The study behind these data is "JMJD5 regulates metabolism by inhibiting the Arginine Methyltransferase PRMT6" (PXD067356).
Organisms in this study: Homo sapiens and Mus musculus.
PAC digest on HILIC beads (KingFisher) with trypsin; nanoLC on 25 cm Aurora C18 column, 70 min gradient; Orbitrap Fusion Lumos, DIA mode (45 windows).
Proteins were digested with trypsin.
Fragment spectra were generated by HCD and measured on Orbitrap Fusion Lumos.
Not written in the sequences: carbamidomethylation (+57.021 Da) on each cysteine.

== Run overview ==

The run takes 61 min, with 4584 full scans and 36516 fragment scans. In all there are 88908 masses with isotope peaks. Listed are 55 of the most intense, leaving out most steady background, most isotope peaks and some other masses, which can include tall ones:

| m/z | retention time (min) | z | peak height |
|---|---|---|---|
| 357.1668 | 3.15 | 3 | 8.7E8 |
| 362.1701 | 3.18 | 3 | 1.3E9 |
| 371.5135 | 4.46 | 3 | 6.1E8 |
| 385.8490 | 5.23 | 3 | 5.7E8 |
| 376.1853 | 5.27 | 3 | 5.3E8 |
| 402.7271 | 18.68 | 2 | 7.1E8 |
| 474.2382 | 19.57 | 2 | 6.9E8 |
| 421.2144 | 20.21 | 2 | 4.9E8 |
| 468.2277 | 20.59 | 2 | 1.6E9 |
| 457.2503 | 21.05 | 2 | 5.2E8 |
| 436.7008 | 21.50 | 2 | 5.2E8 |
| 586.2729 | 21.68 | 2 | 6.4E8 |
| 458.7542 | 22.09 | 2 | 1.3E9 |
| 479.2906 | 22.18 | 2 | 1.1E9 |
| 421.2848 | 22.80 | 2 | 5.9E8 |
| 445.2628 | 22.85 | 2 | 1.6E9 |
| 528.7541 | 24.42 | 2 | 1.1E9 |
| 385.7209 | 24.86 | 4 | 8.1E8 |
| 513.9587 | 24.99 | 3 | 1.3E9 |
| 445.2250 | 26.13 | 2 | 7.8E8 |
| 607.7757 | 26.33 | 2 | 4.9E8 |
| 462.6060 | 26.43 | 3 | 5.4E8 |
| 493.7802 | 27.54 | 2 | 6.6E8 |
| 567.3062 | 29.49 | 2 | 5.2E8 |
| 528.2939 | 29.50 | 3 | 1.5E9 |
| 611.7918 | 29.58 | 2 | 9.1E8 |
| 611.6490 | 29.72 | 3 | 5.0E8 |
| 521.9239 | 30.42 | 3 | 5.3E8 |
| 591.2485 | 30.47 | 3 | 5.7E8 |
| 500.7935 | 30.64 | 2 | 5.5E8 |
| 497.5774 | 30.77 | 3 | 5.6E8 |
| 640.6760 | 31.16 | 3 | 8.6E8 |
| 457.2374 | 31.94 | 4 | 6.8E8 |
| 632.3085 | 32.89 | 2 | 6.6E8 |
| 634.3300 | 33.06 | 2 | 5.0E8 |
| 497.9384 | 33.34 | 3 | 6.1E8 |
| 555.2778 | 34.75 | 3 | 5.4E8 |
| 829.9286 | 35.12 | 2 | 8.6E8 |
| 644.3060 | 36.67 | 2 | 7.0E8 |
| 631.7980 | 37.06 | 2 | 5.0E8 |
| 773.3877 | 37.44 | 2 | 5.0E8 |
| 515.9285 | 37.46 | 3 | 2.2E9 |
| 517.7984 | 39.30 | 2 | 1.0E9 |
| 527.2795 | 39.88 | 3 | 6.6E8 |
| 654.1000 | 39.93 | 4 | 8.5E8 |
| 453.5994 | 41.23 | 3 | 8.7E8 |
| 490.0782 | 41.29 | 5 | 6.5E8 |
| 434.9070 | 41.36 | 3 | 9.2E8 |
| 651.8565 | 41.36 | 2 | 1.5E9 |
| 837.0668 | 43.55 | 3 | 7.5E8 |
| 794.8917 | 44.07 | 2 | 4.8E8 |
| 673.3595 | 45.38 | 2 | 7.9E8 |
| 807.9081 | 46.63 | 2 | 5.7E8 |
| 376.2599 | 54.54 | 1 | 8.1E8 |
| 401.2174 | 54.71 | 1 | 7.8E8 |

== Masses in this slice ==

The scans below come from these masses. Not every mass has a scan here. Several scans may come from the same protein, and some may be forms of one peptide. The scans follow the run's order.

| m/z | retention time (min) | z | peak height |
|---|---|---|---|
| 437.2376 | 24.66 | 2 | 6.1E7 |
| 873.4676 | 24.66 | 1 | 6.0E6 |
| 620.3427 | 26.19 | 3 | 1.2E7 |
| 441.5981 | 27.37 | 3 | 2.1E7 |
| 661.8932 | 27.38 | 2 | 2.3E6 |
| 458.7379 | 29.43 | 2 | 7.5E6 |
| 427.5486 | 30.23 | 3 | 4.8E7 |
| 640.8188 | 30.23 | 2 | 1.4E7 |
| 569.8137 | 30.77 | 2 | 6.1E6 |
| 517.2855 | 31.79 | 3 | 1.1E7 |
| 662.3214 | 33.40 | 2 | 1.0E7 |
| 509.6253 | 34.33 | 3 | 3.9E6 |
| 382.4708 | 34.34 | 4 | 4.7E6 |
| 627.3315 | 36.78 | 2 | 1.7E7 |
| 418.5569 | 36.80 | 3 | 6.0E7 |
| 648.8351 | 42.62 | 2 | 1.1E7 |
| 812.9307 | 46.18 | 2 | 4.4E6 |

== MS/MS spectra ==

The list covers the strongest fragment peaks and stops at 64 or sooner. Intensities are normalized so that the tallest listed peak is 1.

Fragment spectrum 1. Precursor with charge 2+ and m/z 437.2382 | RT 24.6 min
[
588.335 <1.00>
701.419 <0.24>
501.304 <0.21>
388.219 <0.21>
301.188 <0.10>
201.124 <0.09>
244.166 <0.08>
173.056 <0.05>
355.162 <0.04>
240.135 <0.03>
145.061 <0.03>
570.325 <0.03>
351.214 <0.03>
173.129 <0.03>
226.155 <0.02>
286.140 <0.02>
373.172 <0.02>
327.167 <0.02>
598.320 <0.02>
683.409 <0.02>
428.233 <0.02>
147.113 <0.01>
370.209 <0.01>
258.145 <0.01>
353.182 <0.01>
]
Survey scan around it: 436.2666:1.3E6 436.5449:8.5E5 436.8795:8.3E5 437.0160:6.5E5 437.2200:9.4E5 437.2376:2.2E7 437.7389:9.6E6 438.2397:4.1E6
Ion assignments: 145.061 [a2] | 147.113 [y1] | 173.056 [b2] | 173.129 [internal IS-CO] | 201.124 [internal IS] | 226.155 [y2-H2O] | 244.166 [y2] | 258.145 [a3] | 286.140 [b3] | 301.188 [y3] | 351.214 [y7 2+] | 355.162 [b4-H2O] | 370.209 [y4-H2O] | 373.172 [b4] | 388.219 [y4] | 428.233 [precursor-H2O 2+] | 501.304 [y5] | 570.325 [y6-H2O] | 588.335 [y6] | 683.409 [y7-H2O] | 701.419 [y7]
Best hit: GDISISGPK, very high, 99%

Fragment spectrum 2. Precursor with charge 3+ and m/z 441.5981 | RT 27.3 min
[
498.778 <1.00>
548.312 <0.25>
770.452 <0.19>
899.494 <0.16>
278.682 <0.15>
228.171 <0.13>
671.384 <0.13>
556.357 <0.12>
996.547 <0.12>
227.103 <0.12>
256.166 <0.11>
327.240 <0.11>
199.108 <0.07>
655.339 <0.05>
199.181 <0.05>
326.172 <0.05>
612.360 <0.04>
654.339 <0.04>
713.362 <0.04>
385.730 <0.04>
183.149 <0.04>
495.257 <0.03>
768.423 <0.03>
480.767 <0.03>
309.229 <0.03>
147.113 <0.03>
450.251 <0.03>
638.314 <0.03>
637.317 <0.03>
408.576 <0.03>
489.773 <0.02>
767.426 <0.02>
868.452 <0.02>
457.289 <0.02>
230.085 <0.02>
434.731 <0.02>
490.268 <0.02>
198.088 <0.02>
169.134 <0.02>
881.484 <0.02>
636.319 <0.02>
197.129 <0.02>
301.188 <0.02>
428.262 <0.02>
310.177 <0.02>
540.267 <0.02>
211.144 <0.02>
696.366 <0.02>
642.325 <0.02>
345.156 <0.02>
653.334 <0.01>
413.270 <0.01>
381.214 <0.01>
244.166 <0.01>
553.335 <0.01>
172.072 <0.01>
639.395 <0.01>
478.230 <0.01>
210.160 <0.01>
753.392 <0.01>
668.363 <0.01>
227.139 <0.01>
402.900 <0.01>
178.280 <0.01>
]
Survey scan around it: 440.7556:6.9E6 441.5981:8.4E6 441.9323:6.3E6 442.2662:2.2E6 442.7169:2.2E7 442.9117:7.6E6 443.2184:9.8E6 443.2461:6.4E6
Ion assignments: 147.113 [y1] | 169.134 [internal VP-CO] | 197.129 [internal VP] | 199.108 [internal PE-CO] | 210.160 [b2-H2O] | 211.144 [b2-NH3] | 227.103 [internal PE] | 227.139 [y2-NH3] | 228.171 [b2] | 244.166 [y2] | 278.682 [y5 2+] | 301.188 [y3] | 309.229 [b3-H2O] | 326.172 [internal VPE] | 327.240 [b3] | 385.730 [y7 2+] | 408.576 [y11 3+] | 450.251 [y8 2+] | 457.289 [y4] | 489.773 [y9-H2O 2+] | 490.268 [y9-NH3 2+] | 498.778 [y9 2+] | 540.267 [internal PEVDV] | 548.312 [y10 2+] | 553.335 [b5] | 556.357 [y5] | 612.360 [y11 2+] | 671.384 [y6] | 696.366 [internal PEVDVR] | 767.426 [b7] | 770.452 [y7] | 881.484 [y8-H2O] | 899.494 [y8] | 996.547 [y9]
Best hit: VKVPEVDVRGPK, very high, 99%

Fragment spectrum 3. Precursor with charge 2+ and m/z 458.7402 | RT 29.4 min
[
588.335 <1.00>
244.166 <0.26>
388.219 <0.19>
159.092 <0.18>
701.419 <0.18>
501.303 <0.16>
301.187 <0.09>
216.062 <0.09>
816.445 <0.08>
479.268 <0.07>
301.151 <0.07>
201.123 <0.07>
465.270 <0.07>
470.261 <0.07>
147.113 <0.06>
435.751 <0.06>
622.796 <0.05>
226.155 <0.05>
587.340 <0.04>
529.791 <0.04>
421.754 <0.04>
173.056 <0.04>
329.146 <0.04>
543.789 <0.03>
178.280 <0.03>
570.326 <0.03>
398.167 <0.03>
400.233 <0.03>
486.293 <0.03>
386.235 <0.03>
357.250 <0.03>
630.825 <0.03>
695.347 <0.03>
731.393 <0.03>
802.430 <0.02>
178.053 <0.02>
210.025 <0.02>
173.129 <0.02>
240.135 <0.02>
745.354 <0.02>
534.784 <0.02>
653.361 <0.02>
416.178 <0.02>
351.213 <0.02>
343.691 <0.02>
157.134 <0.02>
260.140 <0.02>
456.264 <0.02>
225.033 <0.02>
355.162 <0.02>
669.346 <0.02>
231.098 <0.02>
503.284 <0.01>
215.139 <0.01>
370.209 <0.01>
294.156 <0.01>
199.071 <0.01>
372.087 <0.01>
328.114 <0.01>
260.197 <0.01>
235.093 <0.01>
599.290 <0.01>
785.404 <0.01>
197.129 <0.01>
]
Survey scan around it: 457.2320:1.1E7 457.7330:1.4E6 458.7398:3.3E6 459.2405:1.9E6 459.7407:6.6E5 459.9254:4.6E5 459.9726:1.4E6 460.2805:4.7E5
Relative to scan 1, this peptide measures about 43.00 Da heavier. Recurring here: scan 1's y1, y2, y3, y4, y5, y6, y7 and y7 2+. Moved by the same mass: that scan's b2 to 216.062, b3 to 329.146, b4 to 416.178.
Ion assignments: 147.113 [y1] | 173.129 [internal IS-CO] | 201.123 [internal IS] | 216.062 [b2] | 226.155 [y2-H2O] | 244.166 [y2] | 301.151 [a3] | 301.187 [y3] | 329.146 [b3] | 351.213 [y7 2+] | 370.209 [y4-H2O] | 388.219 [y4] | 398.167 [b4-H2O] | 416.178 [b4] | 501.303 [y5] | 570.326 [y6-H2O] | 588.335 [y6] | 701.419 [y7] | 816.445 [y8]
Best hit: [Carbamyl]-GDISISGPK, high, 90%

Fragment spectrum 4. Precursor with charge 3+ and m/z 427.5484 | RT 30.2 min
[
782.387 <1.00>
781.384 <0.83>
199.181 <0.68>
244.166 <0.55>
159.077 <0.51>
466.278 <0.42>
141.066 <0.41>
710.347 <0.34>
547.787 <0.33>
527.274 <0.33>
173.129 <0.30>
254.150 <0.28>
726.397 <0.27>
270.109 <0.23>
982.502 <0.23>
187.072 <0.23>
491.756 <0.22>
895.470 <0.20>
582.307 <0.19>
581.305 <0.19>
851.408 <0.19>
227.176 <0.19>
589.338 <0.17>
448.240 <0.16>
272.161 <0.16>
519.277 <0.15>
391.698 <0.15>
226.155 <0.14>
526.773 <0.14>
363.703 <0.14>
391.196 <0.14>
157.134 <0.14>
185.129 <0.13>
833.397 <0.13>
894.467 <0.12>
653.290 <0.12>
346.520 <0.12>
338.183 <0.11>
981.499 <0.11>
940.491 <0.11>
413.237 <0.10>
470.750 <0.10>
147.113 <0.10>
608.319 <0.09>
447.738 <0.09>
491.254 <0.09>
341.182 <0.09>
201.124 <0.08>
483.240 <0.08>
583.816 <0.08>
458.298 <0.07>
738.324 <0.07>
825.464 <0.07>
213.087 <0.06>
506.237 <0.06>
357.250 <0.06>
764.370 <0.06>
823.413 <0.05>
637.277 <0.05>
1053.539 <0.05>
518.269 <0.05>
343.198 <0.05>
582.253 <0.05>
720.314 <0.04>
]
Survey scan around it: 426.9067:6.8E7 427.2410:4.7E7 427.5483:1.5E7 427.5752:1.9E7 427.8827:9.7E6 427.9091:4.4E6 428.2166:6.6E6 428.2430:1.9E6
Ion assignments: 147.113 [y1] | 159.077 [a2] | 187.072 [b2] | 226.155 [y2-H2O] | 244.166 [y2] | 270.109 [internal GPD] | 346.520 [y9 3+] | 357.250 [y3] | 363.703 [y6 2+] | 413.237 [y7 2+] | 458.298 [y4] | 470.750 [y8 2+] | 483.240 [internal HMTL] | 519.277 [y9 2+] | 547.787 [y10 2+] | 589.338 [y5] | 726.397 [y6] | 825.464 [y7] | 940.491 [y8]
Best hit: GEGPDVHMTLPK, very high, 99%
Probably co-isolated: LLASIAEDYRK/3 at m/z 426.91, with 227.176 [b2] | 466.278 [y3] | 581.305 [y4] | 710.347 [y5] | 781.384 [y6] | 894.467 [y7] | 981.499 [y8]

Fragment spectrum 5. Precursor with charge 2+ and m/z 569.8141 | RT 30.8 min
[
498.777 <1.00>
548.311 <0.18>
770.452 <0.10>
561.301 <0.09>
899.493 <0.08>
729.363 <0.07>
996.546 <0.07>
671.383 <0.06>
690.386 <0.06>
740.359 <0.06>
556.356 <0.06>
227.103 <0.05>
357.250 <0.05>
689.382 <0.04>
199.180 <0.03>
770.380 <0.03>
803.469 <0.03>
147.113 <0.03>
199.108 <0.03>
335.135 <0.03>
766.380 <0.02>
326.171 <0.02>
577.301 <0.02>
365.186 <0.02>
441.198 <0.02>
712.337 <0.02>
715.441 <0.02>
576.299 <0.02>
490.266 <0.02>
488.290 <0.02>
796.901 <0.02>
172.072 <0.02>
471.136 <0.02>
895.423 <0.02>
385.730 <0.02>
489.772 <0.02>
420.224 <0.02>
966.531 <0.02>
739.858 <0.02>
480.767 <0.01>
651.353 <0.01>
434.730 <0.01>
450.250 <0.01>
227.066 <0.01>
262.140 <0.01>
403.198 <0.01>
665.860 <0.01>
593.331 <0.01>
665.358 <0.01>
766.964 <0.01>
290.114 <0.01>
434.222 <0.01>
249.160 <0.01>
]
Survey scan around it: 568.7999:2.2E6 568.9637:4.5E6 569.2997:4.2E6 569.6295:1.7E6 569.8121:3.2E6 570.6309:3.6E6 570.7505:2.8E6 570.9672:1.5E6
Against scan 2, this peptide measures about 184.16 Da lighter. The peaks in common include that scan's y5, y6, y7, y7 2+, y8, y8 2+, y9 and y9 2+.
Ion assignments: 147.113 [y1] | 199.108 [internal PE-CO] | 227.103 [internal PE] | 326.171 [internal PEV] | 385.730 [y7 2+] | 441.198 [internal PEVD] | 450.250 [y8 2+] | 489.772 [y9-H2O 2+] | 490.266 [y9-NH3 2+] | 498.777 [y9 2+] | 556.356 [y5] | 561.301 [precursor-NH3 2+] | 671.383 [y6] | 770.452 [y7] | 899.493 [y8] | 996.546 [y9]
Best hit: [Carbamyl]-VPEVDVRGPK, high, 85%; else none of these, very low, 15%

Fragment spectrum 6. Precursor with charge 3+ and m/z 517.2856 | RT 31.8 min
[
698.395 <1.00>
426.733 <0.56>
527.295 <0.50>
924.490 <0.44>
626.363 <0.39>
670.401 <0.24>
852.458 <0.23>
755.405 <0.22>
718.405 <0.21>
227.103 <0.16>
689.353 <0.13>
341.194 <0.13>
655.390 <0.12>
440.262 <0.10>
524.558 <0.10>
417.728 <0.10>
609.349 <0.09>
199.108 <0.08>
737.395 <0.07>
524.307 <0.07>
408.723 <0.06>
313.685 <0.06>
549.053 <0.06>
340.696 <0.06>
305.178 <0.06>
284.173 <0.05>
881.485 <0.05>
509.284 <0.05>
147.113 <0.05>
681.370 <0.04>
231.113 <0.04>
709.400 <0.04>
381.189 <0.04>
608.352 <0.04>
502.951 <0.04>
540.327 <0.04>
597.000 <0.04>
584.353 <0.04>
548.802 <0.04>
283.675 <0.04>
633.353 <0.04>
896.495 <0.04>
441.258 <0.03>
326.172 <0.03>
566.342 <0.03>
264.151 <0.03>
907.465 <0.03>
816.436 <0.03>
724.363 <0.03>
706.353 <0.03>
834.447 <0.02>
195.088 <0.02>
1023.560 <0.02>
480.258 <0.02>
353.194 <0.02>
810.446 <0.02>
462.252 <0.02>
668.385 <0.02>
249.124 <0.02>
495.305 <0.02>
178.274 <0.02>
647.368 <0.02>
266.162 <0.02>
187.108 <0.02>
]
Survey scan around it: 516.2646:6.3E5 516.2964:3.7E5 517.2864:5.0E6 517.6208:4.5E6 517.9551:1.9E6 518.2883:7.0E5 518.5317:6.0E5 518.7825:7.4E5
Ion assignments: 147.113 [y1] | 187.108 [internal VS] | 195.088 [internal GH] | 199.108 [internal PE-CO] | 227.103 [internal PE] | 264.151 [y5 2+] | 266.162 [y2-H2O] | 284.173 [y2] | 305.178 [b6-H2O 2+] | 313.685 [y6 2+] | 326.172 [internal PEV] | 340.696 [b7-H2O 2+] | 341.194 [y3] | 381.189 [internal SVGH] | 417.728 [y8-H2O 2+] | 426.733 [y8 2+] | 440.262 [y4] | 441.258 [b4] | 462.252 [y9 2+] | 509.284 [y5-H2O] | 527.295 [y5] | 540.327 [b5] | 608.352 [y6-H2O] | 609.349 [b6-H2O] | 626.363 [y6] | 633.353 [y12 2+] | 670.401 [a7] | 681.370 [b7-NH3] | 698.395 [b7] | 709.400 [y14-H2O 2+] | 718.405 [y14 2+] | 737.395 [y7-H2O] | 755.405 [y7] | 834.447 [y8-H2O] | 852.458 [y8] | 896.495 [a9] | 907.465 [b9-NH3] | 924.490 [b9] | 1023.560 [b10]
Best hit: [Carbamyl]-AGLRVSAPEVSVGHK, high, 90%

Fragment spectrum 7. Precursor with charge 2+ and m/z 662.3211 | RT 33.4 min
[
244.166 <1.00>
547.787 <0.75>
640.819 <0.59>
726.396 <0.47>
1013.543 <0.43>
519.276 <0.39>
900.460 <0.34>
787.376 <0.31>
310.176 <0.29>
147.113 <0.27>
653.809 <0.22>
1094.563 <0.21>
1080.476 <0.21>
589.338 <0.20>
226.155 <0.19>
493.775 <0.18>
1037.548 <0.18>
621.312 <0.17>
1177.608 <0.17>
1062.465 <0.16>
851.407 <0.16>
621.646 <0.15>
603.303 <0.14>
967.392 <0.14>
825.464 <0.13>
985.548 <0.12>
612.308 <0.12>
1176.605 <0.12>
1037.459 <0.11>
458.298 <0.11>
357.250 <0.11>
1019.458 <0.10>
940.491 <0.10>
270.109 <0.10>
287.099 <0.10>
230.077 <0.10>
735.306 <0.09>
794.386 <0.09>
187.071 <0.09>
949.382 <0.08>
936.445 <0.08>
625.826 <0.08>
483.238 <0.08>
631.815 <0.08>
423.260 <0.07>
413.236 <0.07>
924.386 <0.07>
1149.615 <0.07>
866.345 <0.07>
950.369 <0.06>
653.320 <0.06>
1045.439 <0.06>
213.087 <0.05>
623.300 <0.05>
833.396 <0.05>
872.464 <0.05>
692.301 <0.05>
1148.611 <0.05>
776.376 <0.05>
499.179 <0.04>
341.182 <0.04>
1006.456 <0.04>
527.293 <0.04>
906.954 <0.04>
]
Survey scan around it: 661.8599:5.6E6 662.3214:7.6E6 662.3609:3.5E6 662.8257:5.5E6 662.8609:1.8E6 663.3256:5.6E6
Against scan 4, the neutral mass is about 43.00 Da heavier. Recurring here: that scan's y4, y5, y6, y7, y7 2+, y8, y9 2+ and y10 2+. Shifted by that mass: scan 4's b2 to 230.077.
Ion assignments: 147.113 [y1] | 187.071 [internal EG] | 213.087 [internal PD] | 226.155 [y2-H2O] | 230.077 [b2] | 244.166 [y2] | 270.109 [internal GPD] | 287.099 [b3] | 357.250 [y3] | 413.236 [y7 2+] | 458.298 [y4] | 483.238 [internal HMTL] | 499.179 [b5] | 519.276 [y9 2+] | 547.787 [y10 2+] | 589.338 [y5] | 603.303 [y11-H2O 2+] | 612.308 [y11 2+] | 653.320 [precursor-H2O 2+] | 653.809 [precursor-NH3 2+] | 726.396 [y6] | 735.306 [b7] | 825.464 [y7] | 866.345 [b8] | 940.491 [y8] | 949.382 [b9-H2O] | 967.392 [b9] | 1037.548 [y9] | 1062.465 [b10-H2O] | 1080.476 [b10] | 1094.563 [y10]
Best hit: [Carbamyl]-GEGPDVHMTLPK, high, 85%; else none of these, very low, 15%

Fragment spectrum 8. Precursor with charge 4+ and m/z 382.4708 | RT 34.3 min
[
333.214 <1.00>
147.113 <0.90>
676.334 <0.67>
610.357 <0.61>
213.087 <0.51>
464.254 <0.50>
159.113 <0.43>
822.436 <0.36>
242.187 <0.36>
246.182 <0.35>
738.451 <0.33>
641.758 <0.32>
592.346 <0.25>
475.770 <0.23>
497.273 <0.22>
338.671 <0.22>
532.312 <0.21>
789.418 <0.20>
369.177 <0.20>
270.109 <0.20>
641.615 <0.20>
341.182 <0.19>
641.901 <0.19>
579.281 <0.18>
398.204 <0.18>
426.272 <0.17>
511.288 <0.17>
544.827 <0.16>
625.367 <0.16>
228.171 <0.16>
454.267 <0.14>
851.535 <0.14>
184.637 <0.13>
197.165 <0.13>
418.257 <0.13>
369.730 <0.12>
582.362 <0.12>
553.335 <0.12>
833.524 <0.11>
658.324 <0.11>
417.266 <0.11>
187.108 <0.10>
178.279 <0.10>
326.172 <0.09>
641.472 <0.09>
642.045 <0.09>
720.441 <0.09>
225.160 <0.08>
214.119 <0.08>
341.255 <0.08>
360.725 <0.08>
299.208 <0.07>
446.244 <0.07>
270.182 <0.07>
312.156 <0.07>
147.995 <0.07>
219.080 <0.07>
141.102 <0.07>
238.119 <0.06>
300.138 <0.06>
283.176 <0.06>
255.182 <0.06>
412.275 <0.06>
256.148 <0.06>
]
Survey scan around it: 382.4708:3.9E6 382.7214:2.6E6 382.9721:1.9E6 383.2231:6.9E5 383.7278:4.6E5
Ion assignments: 141.102 [b3-H2O 2+] | 147.113 [y1] | 159.113 [internal SV-CO] | 187.108 [internal SV] | 213.087 [internal PD] | 219.080 [internal MS] | 225.160 [b2-NH3] | 228.171 [y2-H2O] | 242.187 [b2] | 246.182 [y2] | 256.148 [b5 2+] | 270.109 [internal GPD] | 283.176 [internal KGP] | 299.208 [b3] | 312.156 [internal PDV] | 326.172 [internal LPD] | 333.214 [y3] | 338.671 [y6 2+] | 341.255 [internal VKL] | 360.725 [b7-H2O 2+] | 369.177 [internal GPDV] | 369.730 [b7 2+] | 398.204 [internal KGPD] | 417.266 [b8-H2O 2+] | 426.272 [b8 2+] | 446.244 [y4-H2O] | 454.267 [internal KLPD] | 464.254 [y4] | 511.288 [b5] | 532.312 [b10 2+] | 553.335 [internal PDVKL] | 579.281 [y5] | 582.362 [a6] | 592.346 [b6-H2O] | 610.357 [b6] | 658.324 [y6-H2O] | 676.334 [y6] | 720.441 [b7-H2O] | 738.451 [b7] | 789.418 [y7] | 833.524 [b8-H2O] | 851.535 [b8]
Best hit: LKGPDVKLPDMSVK, very high, 99%

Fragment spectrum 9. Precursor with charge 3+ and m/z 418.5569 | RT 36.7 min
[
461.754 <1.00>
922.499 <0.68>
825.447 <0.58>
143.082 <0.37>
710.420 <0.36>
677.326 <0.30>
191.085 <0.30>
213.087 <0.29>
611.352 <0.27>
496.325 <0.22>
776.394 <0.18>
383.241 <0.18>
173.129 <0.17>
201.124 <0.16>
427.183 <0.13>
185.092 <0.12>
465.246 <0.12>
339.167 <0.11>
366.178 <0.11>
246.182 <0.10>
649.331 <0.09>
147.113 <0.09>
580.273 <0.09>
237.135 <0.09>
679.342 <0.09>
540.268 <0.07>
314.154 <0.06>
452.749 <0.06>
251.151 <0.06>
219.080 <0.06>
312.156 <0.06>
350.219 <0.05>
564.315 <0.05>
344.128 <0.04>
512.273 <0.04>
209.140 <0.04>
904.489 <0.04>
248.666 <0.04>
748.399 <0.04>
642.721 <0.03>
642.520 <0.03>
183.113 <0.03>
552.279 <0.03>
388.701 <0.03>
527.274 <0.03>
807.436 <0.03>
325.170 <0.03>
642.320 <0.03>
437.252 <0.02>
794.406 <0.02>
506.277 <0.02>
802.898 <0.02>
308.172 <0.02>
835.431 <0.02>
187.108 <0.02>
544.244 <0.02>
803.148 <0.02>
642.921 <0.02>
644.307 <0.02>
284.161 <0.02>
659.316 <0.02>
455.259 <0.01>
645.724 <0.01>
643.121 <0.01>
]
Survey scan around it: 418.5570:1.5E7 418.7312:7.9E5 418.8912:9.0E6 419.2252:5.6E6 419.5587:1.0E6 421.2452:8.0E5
Ion assignments: 147.113 [y1] | 173.129 [a2] | 183.113 [b2-H2O] | 185.092 [internal PD-CO] | 191.085 [internal SM-CO] | 201.124 [b2] | 209.140 [internal HV-CO] | 213.087 [internal PD] | 219.080 [internal SM] | 237.135 [internal HV] | 246.182 [y2] | 248.666 [y4 2+] | 251.151 [internal LH] | 308.172 [y8 3+] | 312.156 [internal PDV] | 314.154 [b3-H2O] | 344.128 [internal MPD] | 350.219 [internal LHV] | 366.178 [internal DLH] | 383.241 [y3] | 427.183 [internal PDVD] | 452.749 [y8-H2O 2+] | 461.754 [y8 2+] | 465.246 [internal VDLH] | 496.325 [y4] | 527.274 [y9 2+] | 540.268 [internal PDVDL] | 544.244 [b5] | 611.352 [y5] | 677.326 [internal PDVDLH] | 710.420 [y6] | 807.436 [y7-H2O] | 825.447 [y7] | 904.489 [y8-H2O] | 922.499 [y8]
Best hit: ISMPDVDLHVK, very high, 99%

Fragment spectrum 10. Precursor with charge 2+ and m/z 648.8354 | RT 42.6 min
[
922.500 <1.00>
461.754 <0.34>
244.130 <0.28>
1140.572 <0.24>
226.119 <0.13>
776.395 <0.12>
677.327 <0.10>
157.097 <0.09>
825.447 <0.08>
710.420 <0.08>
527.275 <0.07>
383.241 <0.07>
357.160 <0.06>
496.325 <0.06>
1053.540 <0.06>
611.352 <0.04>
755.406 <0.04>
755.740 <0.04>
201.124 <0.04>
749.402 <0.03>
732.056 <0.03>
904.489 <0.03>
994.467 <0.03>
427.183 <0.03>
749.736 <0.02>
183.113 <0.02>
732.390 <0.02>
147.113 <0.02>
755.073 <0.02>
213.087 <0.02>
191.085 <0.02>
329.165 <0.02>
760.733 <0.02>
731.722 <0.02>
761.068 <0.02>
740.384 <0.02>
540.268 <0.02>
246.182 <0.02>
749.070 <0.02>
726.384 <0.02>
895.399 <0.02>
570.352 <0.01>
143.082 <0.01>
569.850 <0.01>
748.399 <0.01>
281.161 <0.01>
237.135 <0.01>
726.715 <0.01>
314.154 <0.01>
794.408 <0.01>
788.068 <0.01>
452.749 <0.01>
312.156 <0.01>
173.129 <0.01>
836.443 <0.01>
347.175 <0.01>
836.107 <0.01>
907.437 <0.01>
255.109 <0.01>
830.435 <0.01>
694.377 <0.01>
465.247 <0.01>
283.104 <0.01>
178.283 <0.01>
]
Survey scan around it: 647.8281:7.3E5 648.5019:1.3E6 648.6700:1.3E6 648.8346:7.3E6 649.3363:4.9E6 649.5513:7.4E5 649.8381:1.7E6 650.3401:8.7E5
Against scan 9, this peptide measures about 43.01 Da heavier. Shared peaks include scan 9's y3, y4, y5, y6, y7, y8, y8 2+ and y9 2+. Moved by the same mass: that scan's b2 to 244.130.
Ion assignments: 147.113 [y1] | 157.097 [b1] | 213.087 [internal PD] | 226.119 [b2-H2O] | 237.135 [internal HV] | 244.130 [b2] | 246.182 [y2] | 312.156 [internal PDV] | 347.175 [a3] | 357.160 [b3-H2O] | 383.241 [y3] | 427.183 [internal PDVD] | 452.749 [y8-H2O 2+] | 461.754 [y8 2+] | 465.247 [internal VDLH] | 496.325 [y4] | 527.275 [y9 2+] | 540.268 [internal PDVDL] | 611.352 [y5] | 677.327 [internal PDVDLH] | 710.420 [y6] | 825.447 [y7] | 904.489 [y8-H2O] | 922.500 [y8] | 1053.540 [y9] | 1140.572 [y10]
Best hit: [Carbamyl]-ISMPDVDLHVK, high, 85%; else none of these, very low, 15%

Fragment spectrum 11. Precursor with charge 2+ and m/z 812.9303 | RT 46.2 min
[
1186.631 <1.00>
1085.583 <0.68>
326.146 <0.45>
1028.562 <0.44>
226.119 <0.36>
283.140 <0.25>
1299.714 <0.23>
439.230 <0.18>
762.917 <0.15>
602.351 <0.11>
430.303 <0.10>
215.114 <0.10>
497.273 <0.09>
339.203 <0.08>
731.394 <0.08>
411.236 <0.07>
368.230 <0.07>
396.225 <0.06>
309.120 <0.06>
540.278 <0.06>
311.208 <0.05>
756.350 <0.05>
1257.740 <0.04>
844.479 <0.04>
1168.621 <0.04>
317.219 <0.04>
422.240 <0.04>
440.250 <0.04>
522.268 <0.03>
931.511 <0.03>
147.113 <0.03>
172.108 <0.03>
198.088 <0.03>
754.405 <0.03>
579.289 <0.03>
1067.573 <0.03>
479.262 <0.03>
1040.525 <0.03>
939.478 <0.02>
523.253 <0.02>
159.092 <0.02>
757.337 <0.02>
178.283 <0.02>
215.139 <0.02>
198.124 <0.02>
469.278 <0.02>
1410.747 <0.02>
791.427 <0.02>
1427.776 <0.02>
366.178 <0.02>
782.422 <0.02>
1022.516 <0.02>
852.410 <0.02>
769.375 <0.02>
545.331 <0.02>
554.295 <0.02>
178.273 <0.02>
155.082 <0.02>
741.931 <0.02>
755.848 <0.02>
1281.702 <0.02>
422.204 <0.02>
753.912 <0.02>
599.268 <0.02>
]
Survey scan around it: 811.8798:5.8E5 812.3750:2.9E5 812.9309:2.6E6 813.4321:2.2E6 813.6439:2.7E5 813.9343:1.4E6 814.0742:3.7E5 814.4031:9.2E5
Ion assignments: 147.113 [y1] | 155.082 [internal GP] | 198.088 [b2] | 198.124 [internal PQ-CO] | 215.139 [internal IT] | 226.119 [internal PQ] | 309.120 [b3-NH3] | 317.219 [y3] | 326.146 [b3] | 339.203 [internal PQI] | 411.236 [a4] | 422.204 [b4-NH3] | 430.303 [y4] | 439.230 [b4] | 440.250 [internal PQIT] | 497.273 [internal PQITG] | 522.268 [b5-H2O] | 523.253 [b5-NH3] | 540.278 [b5] | 545.331 [y5] | 579.289 [b6-H2O] | 599.268 [internal PSLEGD] | 602.351 [y6] | 731.394 [y7] | 753.912 [y15-H2O 2+] | 754.405 [y15-NH3 2+] | 762.917 [y15 2+] | 844.479 [y8] | 931.511 [y9] | 1028.562 [y10] | 1067.573 [y11-H2O] | 1085.583 [y11] | 1168.621 [y12-H2O] | 1186.631 [y12] | 1281.702 [y13-H2O] | 1299.714 [y13] | 1410.747 [y14-NH3] | 1427.776 [y14]
Best hit: [Carbamyl]-GPQITGPSLEGDLGLK, moderate, 80%; else none of these, very low, 20%

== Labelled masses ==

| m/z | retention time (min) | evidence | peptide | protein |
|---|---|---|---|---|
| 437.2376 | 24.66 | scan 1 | GDISISGPK | AHNAK |
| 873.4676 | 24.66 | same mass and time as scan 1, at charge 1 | GDISISGPK | AHNAK |
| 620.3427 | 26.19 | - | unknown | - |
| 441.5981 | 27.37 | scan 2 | VKVPEVDVRGPK | AHNAK |
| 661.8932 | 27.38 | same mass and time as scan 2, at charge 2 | VKVPEVDVRGPK | AHNAK |
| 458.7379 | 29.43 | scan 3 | [Carbamyl]-GDISISGPK | AHNAK |
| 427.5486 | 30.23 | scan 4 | GEGPDVHMTLPK | AHNAK |
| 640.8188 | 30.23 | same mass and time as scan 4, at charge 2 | GEGPDVHMTLPK | AHNAK |
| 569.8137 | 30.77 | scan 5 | [Carbamyl]-VPEVDVRGPK | AHNAK |
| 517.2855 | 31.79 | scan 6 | [Carbamyl]-AGLRVSAPEVSVGHK | AHNAK |
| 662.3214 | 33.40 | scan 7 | [Carbamyl]-GEGPDVHMTLPK | AHNAK |
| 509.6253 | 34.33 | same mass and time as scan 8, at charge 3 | LKGPDVKLPDMSVK | AHNAK |
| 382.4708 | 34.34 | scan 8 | LKGPDVKLPDMSVK | AHNAK |
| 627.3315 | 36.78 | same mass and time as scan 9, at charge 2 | ISMPDVDLHVK | AHNAK |
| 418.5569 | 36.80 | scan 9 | ISMPDVDLHVK | AHNAK |
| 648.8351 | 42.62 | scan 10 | [Carbamyl]-ISMPDVDLHVK | AHNAK |
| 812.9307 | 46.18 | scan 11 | [Carbamyl]-GPQITGPSLEGDLGLK (uncertain) | AHNAK, if the peptide is right |

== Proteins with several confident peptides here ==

- Scans 1, 2, 3, 4, 5, 6, 7, 8, 9 and 10: 7 peptides of Neuroblast differentiation-associated protein AHNAK (AHNAK, Q09666). These scans cover residues 327-341, 598-609, 643-663, 680-693 and 697-707 of its 5890 residues. Scan 11 may belong here too.